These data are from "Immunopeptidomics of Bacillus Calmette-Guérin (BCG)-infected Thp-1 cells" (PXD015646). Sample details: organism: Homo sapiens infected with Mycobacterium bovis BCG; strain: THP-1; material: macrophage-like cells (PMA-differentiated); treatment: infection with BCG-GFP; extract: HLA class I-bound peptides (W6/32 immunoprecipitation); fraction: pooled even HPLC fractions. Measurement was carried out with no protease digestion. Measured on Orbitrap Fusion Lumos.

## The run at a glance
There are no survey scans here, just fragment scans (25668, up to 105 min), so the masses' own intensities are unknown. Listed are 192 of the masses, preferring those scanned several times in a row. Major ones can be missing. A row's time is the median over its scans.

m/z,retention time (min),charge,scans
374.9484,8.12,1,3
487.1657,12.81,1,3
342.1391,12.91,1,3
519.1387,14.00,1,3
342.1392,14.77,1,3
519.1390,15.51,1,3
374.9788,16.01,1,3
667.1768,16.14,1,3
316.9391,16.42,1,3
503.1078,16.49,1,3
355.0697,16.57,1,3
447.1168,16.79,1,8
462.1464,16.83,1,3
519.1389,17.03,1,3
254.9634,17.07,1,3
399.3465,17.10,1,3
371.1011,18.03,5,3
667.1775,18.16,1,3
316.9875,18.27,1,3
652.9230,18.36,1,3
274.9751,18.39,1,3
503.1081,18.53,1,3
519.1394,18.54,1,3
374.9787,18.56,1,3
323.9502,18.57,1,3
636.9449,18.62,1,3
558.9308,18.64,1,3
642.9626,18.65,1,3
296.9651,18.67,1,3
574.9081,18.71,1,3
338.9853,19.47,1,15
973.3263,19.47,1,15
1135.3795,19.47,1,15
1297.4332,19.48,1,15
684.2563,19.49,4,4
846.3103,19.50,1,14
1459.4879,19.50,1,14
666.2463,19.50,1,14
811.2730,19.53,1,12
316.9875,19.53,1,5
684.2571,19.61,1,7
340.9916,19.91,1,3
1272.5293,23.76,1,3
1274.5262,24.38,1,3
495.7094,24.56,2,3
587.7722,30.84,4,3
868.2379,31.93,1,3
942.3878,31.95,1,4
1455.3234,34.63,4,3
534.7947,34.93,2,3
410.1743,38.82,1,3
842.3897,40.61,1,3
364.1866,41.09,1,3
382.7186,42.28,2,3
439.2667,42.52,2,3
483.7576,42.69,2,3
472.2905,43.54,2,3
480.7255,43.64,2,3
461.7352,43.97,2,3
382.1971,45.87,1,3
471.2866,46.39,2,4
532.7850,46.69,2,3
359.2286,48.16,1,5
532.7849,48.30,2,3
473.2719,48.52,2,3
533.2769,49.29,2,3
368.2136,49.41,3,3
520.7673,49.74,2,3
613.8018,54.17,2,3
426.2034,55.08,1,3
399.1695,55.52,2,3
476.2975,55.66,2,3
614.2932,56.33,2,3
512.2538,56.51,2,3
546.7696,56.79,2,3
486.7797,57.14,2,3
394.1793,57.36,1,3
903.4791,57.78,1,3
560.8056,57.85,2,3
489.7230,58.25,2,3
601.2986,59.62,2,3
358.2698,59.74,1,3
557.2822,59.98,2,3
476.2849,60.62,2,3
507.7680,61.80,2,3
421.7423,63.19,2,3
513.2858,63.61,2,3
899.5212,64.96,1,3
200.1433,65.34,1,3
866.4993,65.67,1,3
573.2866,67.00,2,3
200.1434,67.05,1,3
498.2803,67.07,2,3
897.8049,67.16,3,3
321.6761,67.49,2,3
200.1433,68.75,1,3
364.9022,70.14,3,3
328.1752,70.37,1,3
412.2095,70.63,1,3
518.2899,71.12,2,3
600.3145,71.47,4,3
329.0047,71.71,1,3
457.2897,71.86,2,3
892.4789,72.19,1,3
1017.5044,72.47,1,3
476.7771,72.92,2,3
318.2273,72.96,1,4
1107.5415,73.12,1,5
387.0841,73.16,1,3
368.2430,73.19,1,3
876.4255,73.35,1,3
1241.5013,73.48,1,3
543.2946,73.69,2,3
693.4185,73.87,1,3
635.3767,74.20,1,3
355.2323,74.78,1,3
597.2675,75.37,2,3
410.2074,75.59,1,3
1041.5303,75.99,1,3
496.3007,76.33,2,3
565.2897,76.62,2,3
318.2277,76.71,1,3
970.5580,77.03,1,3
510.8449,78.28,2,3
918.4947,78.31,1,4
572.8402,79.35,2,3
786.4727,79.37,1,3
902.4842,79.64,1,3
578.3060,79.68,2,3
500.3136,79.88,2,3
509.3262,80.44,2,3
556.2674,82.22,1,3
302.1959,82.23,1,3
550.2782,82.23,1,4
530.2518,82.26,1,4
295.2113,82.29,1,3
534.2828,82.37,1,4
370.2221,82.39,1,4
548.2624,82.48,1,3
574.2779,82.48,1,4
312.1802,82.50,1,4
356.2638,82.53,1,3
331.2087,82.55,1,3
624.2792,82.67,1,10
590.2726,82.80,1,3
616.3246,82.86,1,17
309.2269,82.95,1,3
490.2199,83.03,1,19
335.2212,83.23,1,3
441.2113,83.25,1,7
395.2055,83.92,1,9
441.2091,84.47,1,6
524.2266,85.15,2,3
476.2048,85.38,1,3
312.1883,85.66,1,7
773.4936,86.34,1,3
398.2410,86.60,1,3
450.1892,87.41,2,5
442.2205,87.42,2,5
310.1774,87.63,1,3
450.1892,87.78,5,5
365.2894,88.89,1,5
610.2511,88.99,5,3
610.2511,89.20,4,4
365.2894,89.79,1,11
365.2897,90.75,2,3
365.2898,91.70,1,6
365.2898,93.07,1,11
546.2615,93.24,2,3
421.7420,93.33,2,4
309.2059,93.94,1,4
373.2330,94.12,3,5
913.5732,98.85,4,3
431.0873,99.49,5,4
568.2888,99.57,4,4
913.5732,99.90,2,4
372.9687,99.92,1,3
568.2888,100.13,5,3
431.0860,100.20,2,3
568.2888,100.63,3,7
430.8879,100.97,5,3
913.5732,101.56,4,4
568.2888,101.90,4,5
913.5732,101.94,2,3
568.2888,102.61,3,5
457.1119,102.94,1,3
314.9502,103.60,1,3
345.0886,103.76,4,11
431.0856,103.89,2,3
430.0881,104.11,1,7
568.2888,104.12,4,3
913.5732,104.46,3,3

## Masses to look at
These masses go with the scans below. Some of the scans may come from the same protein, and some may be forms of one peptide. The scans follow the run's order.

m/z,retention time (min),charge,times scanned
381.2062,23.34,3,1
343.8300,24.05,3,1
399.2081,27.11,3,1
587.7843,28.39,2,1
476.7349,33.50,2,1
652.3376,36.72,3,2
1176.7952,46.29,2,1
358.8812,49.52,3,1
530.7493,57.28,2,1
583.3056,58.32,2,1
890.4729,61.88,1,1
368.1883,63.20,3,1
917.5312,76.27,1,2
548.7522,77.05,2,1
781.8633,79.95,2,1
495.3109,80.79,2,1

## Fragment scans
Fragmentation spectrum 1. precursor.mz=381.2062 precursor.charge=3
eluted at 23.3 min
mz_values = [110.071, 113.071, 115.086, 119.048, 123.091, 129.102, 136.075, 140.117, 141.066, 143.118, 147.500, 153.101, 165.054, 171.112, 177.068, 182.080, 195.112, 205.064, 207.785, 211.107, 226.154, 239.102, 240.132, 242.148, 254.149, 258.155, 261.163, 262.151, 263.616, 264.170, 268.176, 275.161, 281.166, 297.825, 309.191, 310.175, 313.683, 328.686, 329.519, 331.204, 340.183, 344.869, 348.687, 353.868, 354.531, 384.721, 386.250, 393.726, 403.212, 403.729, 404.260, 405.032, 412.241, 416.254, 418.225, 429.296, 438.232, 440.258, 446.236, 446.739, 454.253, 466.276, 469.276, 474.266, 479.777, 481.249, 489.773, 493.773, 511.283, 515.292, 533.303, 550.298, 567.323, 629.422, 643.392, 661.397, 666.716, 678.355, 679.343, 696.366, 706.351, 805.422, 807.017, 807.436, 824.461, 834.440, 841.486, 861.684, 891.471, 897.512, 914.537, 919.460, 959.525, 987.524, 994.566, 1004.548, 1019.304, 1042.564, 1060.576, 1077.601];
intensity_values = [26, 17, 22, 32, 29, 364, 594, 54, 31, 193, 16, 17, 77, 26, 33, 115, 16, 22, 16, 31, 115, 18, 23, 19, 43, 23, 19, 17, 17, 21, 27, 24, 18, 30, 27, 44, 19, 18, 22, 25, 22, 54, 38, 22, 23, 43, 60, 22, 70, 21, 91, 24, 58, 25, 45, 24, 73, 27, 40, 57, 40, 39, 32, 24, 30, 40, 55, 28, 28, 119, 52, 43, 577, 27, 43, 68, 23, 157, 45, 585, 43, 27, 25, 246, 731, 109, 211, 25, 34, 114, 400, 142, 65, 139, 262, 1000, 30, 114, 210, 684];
Marked peaks: y1 +Y = 182.080, y2 +K = 310.175, y3 +R = 466.276, y4 +T = 567.323, y5 +E = 696.366, y5²⁺ = 348.687, y6 +K = 824.461, y7²⁺ +I = 469.276, y8 +G = 994.566, b2 +M[Oxidation]G = 205.064, y4-NH3 = 550.298, y4-H2O²⁺ = 275.161, y5-H2O = 678.355, y5-NH3 = 679.343, y6-NH3 = 807.436, y6-H2O²⁺ = 403.729, b2-CH4SO = 141.066, b3-CH4SO = 254.149, b5-CH4SO = 511.283, a2 = 177.068, internal TRK = 386.250, internal KETR = 515.292, Y immonium = 136.075
Best hit: M[Oxidation]GIKETRKY, 99%
From: Large ribosomal subunit protein uL24m (MRPL24, Q96A35, Homo sapiens)

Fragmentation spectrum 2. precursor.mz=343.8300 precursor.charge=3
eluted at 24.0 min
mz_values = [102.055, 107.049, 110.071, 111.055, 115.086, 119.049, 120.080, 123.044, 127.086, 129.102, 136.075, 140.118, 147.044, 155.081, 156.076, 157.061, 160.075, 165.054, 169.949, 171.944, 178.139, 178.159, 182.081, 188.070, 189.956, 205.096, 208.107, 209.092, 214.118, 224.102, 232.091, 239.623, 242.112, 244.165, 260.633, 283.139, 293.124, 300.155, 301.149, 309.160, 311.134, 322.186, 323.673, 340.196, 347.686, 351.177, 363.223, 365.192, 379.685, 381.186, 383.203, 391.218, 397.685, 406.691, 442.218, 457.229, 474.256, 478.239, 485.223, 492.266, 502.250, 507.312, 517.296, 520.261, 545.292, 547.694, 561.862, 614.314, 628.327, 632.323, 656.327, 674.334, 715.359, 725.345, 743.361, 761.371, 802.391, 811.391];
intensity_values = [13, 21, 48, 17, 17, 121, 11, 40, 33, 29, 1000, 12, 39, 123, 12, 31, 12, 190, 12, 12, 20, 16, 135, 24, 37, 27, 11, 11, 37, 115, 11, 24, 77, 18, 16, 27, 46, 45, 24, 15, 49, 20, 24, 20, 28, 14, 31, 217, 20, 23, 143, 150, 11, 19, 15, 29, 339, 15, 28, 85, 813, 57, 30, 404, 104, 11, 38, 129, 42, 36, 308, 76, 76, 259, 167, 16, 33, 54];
Marked peaks: y1 +Y = 182.081, b3 +EPR = 383.203, b4 +H = 520.261, b4²⁺ = 260.633, b5²⁺ +P = 309.160, b6 +G = 674.334, b7 +S = 761.371, b7²⁺ = 381.186, b2-H2O = 209.092, b3-H2O = 365.192, b4-H2O = 502.250, b5-H2O²⁺ = 300.155, b6-H2O = 656.327, b7-H2O = 743.361, a1 = 102.055, a4 = 492.266, internal PG-CO = 127.086, internal PG = 155.081, internal PGS-H2O = 224.102, internal GSS = 232.091, internal PGS = 242.112, internal PRH = 391.218, internal PRHPG = 545.292, internal PRHPGS = 632.323, H immonium = 110.071, Y immonium = 136.075
Best hit: EPRHPGSSY, 99%
From: E1A-binding protein p400 (EP400, Q96L91, Homo sapiens)

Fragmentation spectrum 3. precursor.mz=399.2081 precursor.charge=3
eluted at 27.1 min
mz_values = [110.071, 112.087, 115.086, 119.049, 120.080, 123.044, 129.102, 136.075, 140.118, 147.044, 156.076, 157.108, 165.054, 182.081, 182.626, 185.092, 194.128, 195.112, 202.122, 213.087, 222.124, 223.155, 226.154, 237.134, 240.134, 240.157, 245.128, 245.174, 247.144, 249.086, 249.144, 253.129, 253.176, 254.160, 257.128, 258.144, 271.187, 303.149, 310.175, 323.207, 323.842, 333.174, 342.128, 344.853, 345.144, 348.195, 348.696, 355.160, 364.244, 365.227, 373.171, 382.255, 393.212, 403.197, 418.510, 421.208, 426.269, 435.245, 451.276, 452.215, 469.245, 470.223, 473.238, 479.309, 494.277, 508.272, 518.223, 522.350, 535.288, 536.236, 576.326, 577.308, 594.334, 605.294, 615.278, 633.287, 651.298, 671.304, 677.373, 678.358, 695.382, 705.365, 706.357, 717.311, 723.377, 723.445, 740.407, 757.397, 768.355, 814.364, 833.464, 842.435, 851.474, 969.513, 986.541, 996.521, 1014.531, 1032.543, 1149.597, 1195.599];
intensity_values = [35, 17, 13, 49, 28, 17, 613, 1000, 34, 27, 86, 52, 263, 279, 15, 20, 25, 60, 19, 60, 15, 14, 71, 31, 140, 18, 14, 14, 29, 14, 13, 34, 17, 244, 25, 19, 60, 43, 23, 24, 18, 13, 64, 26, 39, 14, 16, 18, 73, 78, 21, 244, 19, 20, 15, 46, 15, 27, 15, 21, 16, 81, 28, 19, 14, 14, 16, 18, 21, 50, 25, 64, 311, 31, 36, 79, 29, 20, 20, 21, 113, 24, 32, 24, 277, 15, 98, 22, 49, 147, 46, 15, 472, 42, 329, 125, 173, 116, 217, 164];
Marked peaks: y1 +Y = 182.081, y2 +Y = 345.144, y3 +K = 473.238, y5 +DE = 717.311, y6 +P = 814.364, b2 +RP = 254.160, b3 +K = 382.255, b4 +P = 479.309, b4²⁺ = 240.157, b5 +D = 594.334, b6 +E = 723.377, b7 +K = 851.474, b8 +Y = 1014.531, b2-NH3 = 237.134, b3-H2O = 364.244, b3-NH3 = 365.227, b3-H2O²⁺ = 182.626, b5-H2O = 576.326, b5-NH3 = 577.308, b6-H2O = 705.365, b6-NH3 = 706.357, b7-H2O = 833.464, b8-H2O = 996.521, a6 = 695.382, a8 = 986.541, internal PD-CO = 185.092, internal PD = 213.087, internal PK = 226.154, internal EK-H2O = 240.134, internal EK = 258.144, internal PKP = 323.207, internal PDE = 342.128, internal DEK-H2O = 355.160, internal DEK = 373.171, internal EKY-H2O = 403.197, internal EKY = 421.208, internal KPDE = 470.223, internal DEKY = 536.236, internal PDEKY = 633.287, R-NH3 immonium = 112.087, Y immonium = 136.075
Best hit: RPKPDEKYY, 99%
From: Ornithine decarboxylase (ODC1, P11926, Homo sapiens)

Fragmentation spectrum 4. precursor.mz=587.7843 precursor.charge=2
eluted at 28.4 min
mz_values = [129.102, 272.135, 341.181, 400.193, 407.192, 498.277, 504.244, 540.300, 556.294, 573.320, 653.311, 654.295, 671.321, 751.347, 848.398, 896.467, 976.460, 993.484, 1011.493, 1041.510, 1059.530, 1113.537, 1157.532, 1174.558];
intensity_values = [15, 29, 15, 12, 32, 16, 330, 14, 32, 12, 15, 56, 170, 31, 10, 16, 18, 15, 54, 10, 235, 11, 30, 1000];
Marked peaks: y3 +PQY = 407.192, y4 +P = 504.244, y8 = 1059.530, b3 +DQR = 400.193, b4 +R = 556.294, b5 +D = 671.321, b8 +PPQ = 993.484, b5-H2O = 653.311, b5-NH3 = 654.295, b6-NH3 = 751.347, b7-NH3 = 848.398, b8-NH3 = 976.460, precursor = 1174.558, internal RD = 272.135
Best hit: DQRRDPPQY, 99%
From: Non-secretory ribonuclease (RNASE2, P10153, Homo sapiens)

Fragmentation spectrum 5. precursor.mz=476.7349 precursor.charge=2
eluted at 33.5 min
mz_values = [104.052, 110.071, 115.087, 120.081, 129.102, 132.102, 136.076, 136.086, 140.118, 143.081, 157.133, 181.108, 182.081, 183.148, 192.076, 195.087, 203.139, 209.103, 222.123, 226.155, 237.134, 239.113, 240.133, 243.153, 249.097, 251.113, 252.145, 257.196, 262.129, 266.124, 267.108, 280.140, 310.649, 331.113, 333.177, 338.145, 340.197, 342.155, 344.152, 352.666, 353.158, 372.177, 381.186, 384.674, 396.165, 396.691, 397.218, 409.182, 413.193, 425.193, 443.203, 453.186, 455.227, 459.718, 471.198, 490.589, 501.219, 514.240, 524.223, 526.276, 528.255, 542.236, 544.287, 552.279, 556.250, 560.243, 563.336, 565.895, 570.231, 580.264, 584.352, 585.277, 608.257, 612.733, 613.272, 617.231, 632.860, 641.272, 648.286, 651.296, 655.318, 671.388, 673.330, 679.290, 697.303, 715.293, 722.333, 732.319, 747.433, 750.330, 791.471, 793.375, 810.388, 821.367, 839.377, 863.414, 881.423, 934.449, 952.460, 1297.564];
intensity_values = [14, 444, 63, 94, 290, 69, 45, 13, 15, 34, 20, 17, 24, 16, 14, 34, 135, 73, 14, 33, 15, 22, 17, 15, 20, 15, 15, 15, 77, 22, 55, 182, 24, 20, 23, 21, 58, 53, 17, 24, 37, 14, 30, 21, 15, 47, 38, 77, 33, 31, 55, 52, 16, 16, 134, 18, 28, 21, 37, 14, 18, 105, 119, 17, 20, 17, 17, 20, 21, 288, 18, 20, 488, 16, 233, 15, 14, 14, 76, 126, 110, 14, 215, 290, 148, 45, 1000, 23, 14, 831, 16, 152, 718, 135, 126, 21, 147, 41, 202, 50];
Marked peaks: y1 +L = 132.102, y2 +A = 203.139, y3 +H = 340.197, y4 +G = 397.218, y5 +F = 544.287, y6 +E = 673.330, y7 +H = 810.388, y8 +A = 881.423, b2 +AA = 143.081, b3 +H = 280.140, b4 +E = 409.182, b5 +F = 556.250, b6 +G = 613.272, b7 +H = 750.330, b8 +A = 821.367, y6-H2O = 655.318, y7-H2O²⁺ = 396.691, y8-H2O = 863.414, b3-H2O = 262.129, b7-H2O = 732.319, a2 = 115.087, a3 = 252.145, a4 = 381.186, a5 = 528.255, a6 = 585.277, a7 = 722.333, a8 = 793.375, precursor = 952.460, internal AH-CO = 181.108, internal GH = 195.087, internal AH = 209.103, internal HE-CO = 239.113, internal HE-H2O = 249.097, internal GHA = 266.124, internal HE = 267.108, internal AHE = 338.145, internal FGH = 342.155, internal FGHA = 413.193, internal HEFG = 471.198, H immonium = 110.071, F immonium = 120.081
Best hit: AAHEFGHAL, 99%
From: Matrix metalloproteinase-9 (MMP9, P14780, Homo sapiens) (or a close relative)

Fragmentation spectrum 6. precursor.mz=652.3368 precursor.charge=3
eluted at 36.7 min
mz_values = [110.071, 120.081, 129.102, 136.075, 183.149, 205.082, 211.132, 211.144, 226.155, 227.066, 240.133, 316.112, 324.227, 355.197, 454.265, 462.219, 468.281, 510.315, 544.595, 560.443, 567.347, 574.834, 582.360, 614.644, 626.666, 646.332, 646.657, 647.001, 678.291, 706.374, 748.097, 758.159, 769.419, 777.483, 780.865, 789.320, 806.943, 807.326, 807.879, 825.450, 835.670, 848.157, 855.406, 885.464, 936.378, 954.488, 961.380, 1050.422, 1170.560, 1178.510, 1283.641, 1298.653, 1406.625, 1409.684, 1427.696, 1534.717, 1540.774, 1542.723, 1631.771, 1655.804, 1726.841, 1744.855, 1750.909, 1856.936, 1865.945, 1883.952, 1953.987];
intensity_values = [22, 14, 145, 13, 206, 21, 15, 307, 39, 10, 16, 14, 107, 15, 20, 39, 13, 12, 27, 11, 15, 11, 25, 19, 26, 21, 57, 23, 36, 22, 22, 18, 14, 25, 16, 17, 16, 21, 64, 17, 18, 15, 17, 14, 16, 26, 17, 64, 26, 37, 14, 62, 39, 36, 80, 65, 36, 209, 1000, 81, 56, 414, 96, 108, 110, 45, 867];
Marked peaks: y2 +DA = 205.082, y4 +KE = 462.219, y6 +SE = 678.291, y8 +EE = 936.378, y9 +N = 1050.422, y10 +K = 1178.510, y12 +EV = 1406.625, y13 +K = 1534.717, y14 +P = 1631.771, y14³⁺ = 544.595, y15 +L = 1744.855, b2 +PL = 211.144, b3 +L = 324.227, b7 = 777.483, b9²⁺ +KN = 510.315, b10²⁺ +E = 574.834, b15 = 1750.909, b16 +D = 1865.945, y3-H2O = 316.112, y7-H2O = 789.320, y14-NH3²⁺ = 807.879, y15-H2O = 1726.841, a2 = 183.149, precursor-H2O³⁺ = 646.332, precursor-NH3³⁺ = 646.657, internal PK = 226.155, internal PKE = 355.197, internal PKEV = 454.265, internal LPKE = 468.281, internal PKEVK = 582.360
Best hit: PLLPKEVKNEESEKEDA, 99%
From: Large ribosomal subunit protein uL1m (MRPL1, Q9BYD6, Homo sapiens)

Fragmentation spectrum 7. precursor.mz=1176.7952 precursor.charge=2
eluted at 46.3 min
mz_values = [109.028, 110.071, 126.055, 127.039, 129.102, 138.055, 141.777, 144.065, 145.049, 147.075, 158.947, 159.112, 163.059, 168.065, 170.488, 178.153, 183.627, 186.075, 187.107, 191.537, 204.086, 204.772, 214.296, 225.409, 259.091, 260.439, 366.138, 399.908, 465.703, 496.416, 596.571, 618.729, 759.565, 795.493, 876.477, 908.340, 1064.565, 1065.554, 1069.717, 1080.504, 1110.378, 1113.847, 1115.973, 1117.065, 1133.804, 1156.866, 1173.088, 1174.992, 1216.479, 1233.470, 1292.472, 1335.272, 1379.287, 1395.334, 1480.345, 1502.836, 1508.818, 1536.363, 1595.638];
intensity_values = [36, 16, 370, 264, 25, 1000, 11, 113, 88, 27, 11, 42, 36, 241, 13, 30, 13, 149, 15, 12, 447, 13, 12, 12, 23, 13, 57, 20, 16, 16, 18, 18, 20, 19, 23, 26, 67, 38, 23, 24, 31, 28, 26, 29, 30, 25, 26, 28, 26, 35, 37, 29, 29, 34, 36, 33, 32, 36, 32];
Marked peaks: no ion series assigned
Best hit: unassigned

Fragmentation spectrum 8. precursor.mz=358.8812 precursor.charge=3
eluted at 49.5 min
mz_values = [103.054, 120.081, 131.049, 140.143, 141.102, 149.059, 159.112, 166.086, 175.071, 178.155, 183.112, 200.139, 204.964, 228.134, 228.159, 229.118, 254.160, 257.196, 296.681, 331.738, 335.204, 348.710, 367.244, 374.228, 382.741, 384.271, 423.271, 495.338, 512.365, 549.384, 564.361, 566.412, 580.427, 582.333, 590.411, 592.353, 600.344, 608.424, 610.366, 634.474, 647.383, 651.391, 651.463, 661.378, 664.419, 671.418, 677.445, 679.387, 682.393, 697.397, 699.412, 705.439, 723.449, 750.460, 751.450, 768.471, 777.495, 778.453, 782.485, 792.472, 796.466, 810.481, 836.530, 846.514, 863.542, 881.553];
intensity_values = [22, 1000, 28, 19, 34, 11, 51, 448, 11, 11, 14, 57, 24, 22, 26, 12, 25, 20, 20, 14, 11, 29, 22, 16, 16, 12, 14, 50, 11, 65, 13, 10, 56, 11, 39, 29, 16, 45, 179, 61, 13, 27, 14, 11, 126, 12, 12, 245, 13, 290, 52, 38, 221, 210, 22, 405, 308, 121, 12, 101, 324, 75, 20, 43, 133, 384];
Marked peaks: y1 +F = 166.086, b3 +LPR = 367.244, b4 +K = 495.338, b5 +L = 608.424, b6 +D = 723.449, b7 +S = 810.481, b5-H2O = 590.411, b6-H2O = 705.439, b7-H2O = 792.472, a5 = 580.427, a7 = 782.485, internal PRKLD = 610.366, internal PRKLDS = 697.397, F immonium = 120.081
Best hit: LPRKLDSVF, 99%
From: Matrix metalloproteinase-9 (MMP9, P14780, Homo sapiens)

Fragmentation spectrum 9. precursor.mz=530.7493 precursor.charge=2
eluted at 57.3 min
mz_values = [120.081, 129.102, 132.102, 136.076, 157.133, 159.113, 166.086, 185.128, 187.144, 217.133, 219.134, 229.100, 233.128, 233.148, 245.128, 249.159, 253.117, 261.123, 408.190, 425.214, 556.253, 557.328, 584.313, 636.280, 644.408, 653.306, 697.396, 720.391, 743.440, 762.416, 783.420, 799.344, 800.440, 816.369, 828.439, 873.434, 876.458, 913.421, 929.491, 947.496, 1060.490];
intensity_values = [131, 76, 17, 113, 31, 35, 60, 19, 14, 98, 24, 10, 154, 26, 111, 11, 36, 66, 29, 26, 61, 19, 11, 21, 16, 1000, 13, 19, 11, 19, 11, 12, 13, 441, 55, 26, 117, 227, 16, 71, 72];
Marked peaks: y3 +YSR = 425.214, y4 +M = 556.253, y5 +P = 653.306, y6 +Y = 816.369, y7 +P = 913.421, b2 +FP = 245.128, b3 +Y = 408.190, b5 +PM = 636.280, b6 +Y = 799.344, a2 = 217.133, precursor = 1060.490, internal PM = 229.100, internal PY-CO = 233.128, internal PY = 261.123, F immonium = 120.081, Y immonium = 136.076
Best hit: FPYPMYSR, 99%
From: StAR-related lipid transfer protein 7, mitochondrial (STARD7, Q9NQZ5, Homo sapiens)

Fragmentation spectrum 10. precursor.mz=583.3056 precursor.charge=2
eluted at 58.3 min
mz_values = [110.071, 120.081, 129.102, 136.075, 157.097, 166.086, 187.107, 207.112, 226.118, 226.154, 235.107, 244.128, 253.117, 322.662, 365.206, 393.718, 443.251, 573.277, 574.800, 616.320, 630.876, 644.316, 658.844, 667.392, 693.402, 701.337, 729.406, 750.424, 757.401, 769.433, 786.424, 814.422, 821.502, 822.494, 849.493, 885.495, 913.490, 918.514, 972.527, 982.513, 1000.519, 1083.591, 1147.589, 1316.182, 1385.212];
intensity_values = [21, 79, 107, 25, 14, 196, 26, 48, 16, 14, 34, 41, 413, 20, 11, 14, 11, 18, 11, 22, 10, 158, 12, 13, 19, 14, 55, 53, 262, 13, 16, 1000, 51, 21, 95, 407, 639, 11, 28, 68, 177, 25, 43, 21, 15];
Marked peaks: y1 +F = 166.086, y2 +S = 253.117, b5 = 573.277, b6 +A = 644.316, b6²⁺ = 322.662, b7 +L = 757.401, b8 +G = 814.422, b9 +V = 913.490, b10 +S = 1000.519, y2-H2O = 235.107, b7-CH4SO = 693.402, b8-CH4SO = 750.424, b9-CH4SO = 849.493, b10-H2O = 982.513, a6 = 616.320, a7 = 729.406, a8 = 786.424, a9 = 885.495, a10 = 972.527, internal GV-CO = 129.102, internal GV = 157.097, internal VS = 187.107, internal TAA-H2O = 226.118, internal TAA = 244.128, F immonium = 120.081
Best hit: M[Oxidation]PRTAALGVSF, 99%
From: Adenylate cyclase type 7 (ADCY7, P51828, Homo sapiens)

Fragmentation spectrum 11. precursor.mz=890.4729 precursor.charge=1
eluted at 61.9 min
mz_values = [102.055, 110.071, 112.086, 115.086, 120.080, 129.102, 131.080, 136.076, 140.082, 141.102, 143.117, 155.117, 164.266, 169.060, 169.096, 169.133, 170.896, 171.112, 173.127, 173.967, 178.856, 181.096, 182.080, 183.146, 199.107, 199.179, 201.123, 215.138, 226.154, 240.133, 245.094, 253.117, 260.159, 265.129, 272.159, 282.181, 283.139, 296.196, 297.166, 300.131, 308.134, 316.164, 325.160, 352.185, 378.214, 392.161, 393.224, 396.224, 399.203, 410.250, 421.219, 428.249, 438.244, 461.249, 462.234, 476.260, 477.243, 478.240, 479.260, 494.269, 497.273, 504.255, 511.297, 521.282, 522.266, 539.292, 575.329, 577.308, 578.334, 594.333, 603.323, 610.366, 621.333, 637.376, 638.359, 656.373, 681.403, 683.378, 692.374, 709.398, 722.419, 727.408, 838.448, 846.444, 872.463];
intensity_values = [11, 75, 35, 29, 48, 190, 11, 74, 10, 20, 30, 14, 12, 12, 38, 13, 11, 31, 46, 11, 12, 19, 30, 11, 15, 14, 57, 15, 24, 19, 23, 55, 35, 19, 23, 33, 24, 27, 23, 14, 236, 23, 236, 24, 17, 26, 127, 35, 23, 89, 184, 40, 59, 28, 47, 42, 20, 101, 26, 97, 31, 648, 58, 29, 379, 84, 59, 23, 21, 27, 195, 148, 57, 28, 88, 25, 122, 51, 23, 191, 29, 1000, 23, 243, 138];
Marked peaks: y1 +Y = 182.080, y2 +A = 253.117, y3 +V = 352.185, y6 +RLT = 722.419, b2 +[Gln->pyro-Glu]-QG = 169.060, b3 +R = 325.160, b4 +L = 438.244, b5 +T = 539.292, b6 +V = 638.359, b7 +A = 709.398, b4-NH3 = 421.219, b5-H2O = 521.282, b5-NH3 = 522.266, b6-NH3 = 621.333, b7-NH3 = 692.374, a3 = 297.166, a4 = 410.250, a5 = 511.297, a6 = 610.366, a7 = 681.403, precursor-H2O = 872.463, internal TVA = 272.159, R-NH3 immonium = 112.086, Y immonium = 136.076
Best hit: [Gln->pyro-Glu]-QGRLTVAY, 99%
From: Low-density lipoprotein receptor-related protein 3 (LRP3, O75074, Homo sapiens)

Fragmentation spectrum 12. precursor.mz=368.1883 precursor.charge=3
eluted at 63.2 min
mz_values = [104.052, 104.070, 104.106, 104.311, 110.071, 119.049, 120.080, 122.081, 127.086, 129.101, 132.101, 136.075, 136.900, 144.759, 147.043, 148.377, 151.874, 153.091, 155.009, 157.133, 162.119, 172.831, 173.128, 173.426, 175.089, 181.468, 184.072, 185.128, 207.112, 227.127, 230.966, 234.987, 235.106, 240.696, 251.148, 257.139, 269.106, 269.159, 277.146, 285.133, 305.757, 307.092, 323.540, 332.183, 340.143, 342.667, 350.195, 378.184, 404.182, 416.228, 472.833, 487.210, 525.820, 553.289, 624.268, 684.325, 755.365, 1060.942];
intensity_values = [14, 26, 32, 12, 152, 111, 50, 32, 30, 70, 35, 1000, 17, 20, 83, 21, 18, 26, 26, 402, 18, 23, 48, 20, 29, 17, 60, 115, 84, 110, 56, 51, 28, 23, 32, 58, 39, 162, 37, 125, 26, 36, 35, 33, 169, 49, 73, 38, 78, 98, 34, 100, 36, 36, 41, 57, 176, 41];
Marked peaks: y1 +L = 132.101, y2 +H = 269.159, y3 +F = 416.228, y4 +H = 553.289, y4²⁺ = 277.146, y5 +M = 684.325, y5²⁺ = 342.667, y6 +A = 755.365, y6²⁺ = 378.184, b2 +YA = 235.106, y2-H2O = 251.148, a2 = 207.112, internal AI-CO = 157.133, internal AI = 185.128, internal HF-CO = 257.139, internal MH = 269.106, internal HF = 285.133, internal AMH = 340.143, internal AMHF = 487.210, M immonium = 104.052, H immonium = 110.071, F immonium = 120.080, Y immonium = 136.075
Best hit: YAIAMHFHL, 99%
From: Carnitine O-acetyltransferase (CRAT, P43155, Homo sapiens)

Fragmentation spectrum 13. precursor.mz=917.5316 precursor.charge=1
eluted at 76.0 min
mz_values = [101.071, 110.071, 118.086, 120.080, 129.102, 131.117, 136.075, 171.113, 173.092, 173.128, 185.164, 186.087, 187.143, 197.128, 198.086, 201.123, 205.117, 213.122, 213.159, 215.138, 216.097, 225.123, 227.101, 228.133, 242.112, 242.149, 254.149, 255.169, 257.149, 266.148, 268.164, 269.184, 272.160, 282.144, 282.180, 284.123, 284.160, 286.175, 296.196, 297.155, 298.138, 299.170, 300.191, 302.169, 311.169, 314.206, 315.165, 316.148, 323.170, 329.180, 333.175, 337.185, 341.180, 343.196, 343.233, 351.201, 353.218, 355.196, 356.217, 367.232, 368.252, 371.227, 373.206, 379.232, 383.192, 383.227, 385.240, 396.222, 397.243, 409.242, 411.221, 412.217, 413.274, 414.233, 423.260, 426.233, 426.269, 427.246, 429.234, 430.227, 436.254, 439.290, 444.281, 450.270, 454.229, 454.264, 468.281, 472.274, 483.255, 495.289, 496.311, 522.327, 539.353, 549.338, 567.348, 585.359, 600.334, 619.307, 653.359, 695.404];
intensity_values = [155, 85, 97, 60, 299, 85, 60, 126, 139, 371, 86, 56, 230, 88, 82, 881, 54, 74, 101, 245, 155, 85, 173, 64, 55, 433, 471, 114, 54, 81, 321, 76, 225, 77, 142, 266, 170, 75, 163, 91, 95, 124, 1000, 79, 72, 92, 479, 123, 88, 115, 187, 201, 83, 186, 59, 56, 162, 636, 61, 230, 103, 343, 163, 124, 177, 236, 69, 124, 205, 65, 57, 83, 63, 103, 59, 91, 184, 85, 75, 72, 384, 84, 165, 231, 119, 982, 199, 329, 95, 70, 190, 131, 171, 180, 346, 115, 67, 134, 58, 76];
Marked peaks: y1 +V = 118.086, y2 +S = 205.117, y3 +Q = 333.175, b2 +SL = 201.123, b3 +V = 300.191, b4 +A = 371.227, b5 +T = 472.274, b6 +L = 585.359, y3-H2O = 315.165, y4-NH3 = 429.234, y6-H2O = 600.334, b4-H2O = 353.218, b5-H2O = 454.264, b6-H2O = 567.348, b7-H2O = 695.404, a2 = 173.128, a4 = 343.233, a5 = 444.281, internal VAT-H2O = 254.149, internal ATL-H2O = 268.164, internal VAT = 272.160, internal ATL = 286.175, internal LQS-H2O = 311.169, internal LQS = 329.180, internal TLQ = 343.196, internal LVAT = 385.240, internal ATLQ = 414.233, internal TLQS = 430.227, Q immonium = 101.071
Best hit: SLVATLQSV, 99%
From: Interferon alpha-inducible protein 27-like protein 2 (IFI27L2, Q9H2X8, Homo sapiens)

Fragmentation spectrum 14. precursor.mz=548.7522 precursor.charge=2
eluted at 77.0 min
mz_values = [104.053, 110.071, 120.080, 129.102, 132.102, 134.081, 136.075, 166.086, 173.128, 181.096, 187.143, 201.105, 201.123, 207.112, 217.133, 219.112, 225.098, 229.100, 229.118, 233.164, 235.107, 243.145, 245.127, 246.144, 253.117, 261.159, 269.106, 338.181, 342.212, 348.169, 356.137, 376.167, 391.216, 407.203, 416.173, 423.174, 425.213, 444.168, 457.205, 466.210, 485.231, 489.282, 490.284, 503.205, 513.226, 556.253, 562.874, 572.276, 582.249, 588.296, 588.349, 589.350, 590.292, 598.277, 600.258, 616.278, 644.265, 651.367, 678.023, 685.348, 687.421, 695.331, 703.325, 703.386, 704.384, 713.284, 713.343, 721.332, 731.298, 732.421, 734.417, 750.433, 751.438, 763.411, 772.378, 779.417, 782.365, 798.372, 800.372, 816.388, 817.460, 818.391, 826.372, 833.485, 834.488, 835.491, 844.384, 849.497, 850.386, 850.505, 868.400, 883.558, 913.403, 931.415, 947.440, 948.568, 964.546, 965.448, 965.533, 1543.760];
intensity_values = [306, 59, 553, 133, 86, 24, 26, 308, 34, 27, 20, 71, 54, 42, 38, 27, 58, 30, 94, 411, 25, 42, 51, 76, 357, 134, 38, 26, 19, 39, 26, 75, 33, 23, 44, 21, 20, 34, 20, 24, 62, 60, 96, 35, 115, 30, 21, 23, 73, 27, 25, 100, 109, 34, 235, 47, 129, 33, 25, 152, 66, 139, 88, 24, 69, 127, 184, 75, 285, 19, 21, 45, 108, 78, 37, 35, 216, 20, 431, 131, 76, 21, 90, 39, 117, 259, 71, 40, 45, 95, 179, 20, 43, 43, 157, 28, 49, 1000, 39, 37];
Marked peaks: y1 +F = 166.086, y2 +S = 253.117, y5 +HSL = 590.292, y6 +M = 721.332, y7 +F = 868.400, y8 +P = 965.448, b2 +MP = 229.100, b3 +F = 376.167, b5 +MH = 644.265, b6 +S = 731.298, b7 +L = 844.384, b8 +S = 931.415, b8²⁺ = 466.210, y2-H2O = 235.107, y5-H2O = 572.276, y6-H2O = 703.325, y7-H2O = 850.386, y8-H2O = 947.440, b6-H2O = 713.284, b7-H2O = 826.372, b8-H2O = 913.403, b8-H2O²⁺ = 457.205, a2 = 201.105, a7 = 816.388, internal SL-CO = 173.128, internal SL = 201.123, internal PF-CO = 217.133, internal HS = 225.098, internal PF = 245.127, internal MH = 269.106, internal HSL = 338.181, internal MHS = 356.137, internal FMH = 416.173, internal HSLS = 425.213, internal FMHS = 503.205, internal PFMH = 513.226, internal PFMHS = 600.258, internal PFMHSL = 713.343, M immonium = 104.053, H immonium = 110.071, F immonium = 120.080
Best hit: MPFMHSLSF, 99%
From: Histone-lysine N-methyltransferase ASH1L (ASH1L, Q9NR48, Homo sapiens)

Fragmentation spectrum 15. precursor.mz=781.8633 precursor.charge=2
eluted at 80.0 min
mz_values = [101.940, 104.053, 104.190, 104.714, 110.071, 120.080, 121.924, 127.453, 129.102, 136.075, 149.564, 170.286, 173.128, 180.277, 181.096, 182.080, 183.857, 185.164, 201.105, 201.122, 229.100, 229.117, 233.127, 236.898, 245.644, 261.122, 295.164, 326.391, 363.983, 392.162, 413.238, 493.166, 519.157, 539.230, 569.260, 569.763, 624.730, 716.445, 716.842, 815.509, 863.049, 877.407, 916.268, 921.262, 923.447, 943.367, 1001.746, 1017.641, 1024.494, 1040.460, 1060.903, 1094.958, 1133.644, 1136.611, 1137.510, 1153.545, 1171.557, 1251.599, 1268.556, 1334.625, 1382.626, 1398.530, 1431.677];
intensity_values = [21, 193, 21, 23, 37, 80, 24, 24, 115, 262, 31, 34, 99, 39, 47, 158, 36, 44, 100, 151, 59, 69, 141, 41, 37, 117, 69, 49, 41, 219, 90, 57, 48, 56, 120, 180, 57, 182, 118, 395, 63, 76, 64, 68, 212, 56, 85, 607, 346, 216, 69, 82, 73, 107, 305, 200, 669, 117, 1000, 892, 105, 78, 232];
Marked peaks: y1 +Y = 182.080, y2 +L = 295.164, y7 = 923.447, y8 +T = 1024.494, y9 +F = 1171.557, y10 +Y = 1334.625, y11 +P = 1431.677, b2 +MP = 229.100, b3 +Y = 392.162, b4 +F = 539.230, b9 = 1153.545, b10 +D = 1268.556, a2 = 201.105, internal ID-CO = 201.122, internal ID = 229.117, internal PY-CO = 233.127, internal PY = 261.122, M immonium = 104.053, F immonium = 120.080, Y immonium = 136.075
Best hit: MPYFTDREIDLY, 99%
From: Unconventional myosin-If (MYO1F, O00160, Homo sapiens)

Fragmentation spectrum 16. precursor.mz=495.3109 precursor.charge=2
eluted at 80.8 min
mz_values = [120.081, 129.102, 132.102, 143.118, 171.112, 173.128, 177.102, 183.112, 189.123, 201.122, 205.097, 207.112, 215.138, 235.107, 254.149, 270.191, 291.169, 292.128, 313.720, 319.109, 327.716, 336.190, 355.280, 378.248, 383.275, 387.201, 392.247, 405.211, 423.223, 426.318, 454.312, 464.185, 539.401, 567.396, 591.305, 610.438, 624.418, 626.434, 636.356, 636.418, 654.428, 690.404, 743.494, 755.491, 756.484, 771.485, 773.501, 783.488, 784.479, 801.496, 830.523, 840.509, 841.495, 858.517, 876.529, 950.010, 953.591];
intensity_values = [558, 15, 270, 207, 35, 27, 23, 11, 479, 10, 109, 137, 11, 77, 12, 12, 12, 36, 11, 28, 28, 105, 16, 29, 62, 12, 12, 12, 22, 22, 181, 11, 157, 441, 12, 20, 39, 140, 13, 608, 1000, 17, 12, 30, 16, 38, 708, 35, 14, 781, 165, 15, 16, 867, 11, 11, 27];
Marked peaks: y1 +L = 132.102, y2 +G = 189.123, y3 +F = 336.190, y4 +S = 423.223, b2 +RL = 270.191, b3 +I = 383.275, b4 +A = 454.312, b5 +L = 567.396, b6 +S = 654.428, b6²⁺ = 327.716, b7 +F = 801.496, b8 +G = 858.517, y2-H2O = 171.112, y4-H2O = 405.211, b6-H2O = 636.418, b7-H2O = 783.488, b7-H2O²⁺ = 392.247, b8-H2O = 840.509, b8-NH3 = 841.495, a3 = 355.280, a4 = 426.318, a5 = 539.401, a6 = 626.434, a7 = 773.501, a8 = 830.523, internal LS-CO = 173.128, internal FG-CO = 177.102, internal LS-H2O = 183.112, internal LS = 201.122, internal FG = 205.097, internal SF-CO = 207.112, internal SF = 235.107, internal SFG = 292.128, F immonium = 120.081
Best hit: RLIALSFGL, 99%
From: Mitofusin-2 (MFN2, O95140, Homo sapiens)

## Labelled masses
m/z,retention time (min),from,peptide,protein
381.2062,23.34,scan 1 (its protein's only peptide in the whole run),M[Oxidation]GIKETRKY,MRPL24 (rests on one peptide)
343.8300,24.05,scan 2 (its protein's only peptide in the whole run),EPRHPGSSY,EP400 (rests on one peptide)
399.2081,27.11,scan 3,RPKPDEKYY,ODC1
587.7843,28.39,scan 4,DQRRDPPQY,RNASE2
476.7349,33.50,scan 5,AAHEFGHAL,MMP9 (or a close relative)
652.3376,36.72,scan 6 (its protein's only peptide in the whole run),PLLPKEVKNEESEKEDA,MRPL1 (rests on one peptide)
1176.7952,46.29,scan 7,unknown,-
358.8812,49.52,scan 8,LPRKLDSVF,MMP9
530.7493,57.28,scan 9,FPYPMYSR,STARD7
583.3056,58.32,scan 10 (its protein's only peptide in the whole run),M[Oxidation]PRTAALGVSF,ADCY7 (rests on one peptide)
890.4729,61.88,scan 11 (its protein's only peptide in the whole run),[Gln->pyro-Glu]-QGRLTVAY,LRP3 (rests on one peptide)
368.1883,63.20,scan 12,YAIAMHFHL,CRAT
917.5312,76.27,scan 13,SLVATLQSV,IFI27L2
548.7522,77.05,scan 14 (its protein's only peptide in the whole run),MPFMHSLSF,ASH1L (rests on one peptide)
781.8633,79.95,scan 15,MPYFTDREIDLY,MYO1F
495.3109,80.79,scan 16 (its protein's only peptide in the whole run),RLIALSFGL,MFN2 (rests on one peptide)

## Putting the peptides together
- Scans 5 and 8: 2 peptides of Matrix metalloproteinase-9 (MMP9, P14780, Homo sapiens). These scans cover residues 399-407 and 563-571 of its 707 residues. 1 of the peptides could also come from a close relative.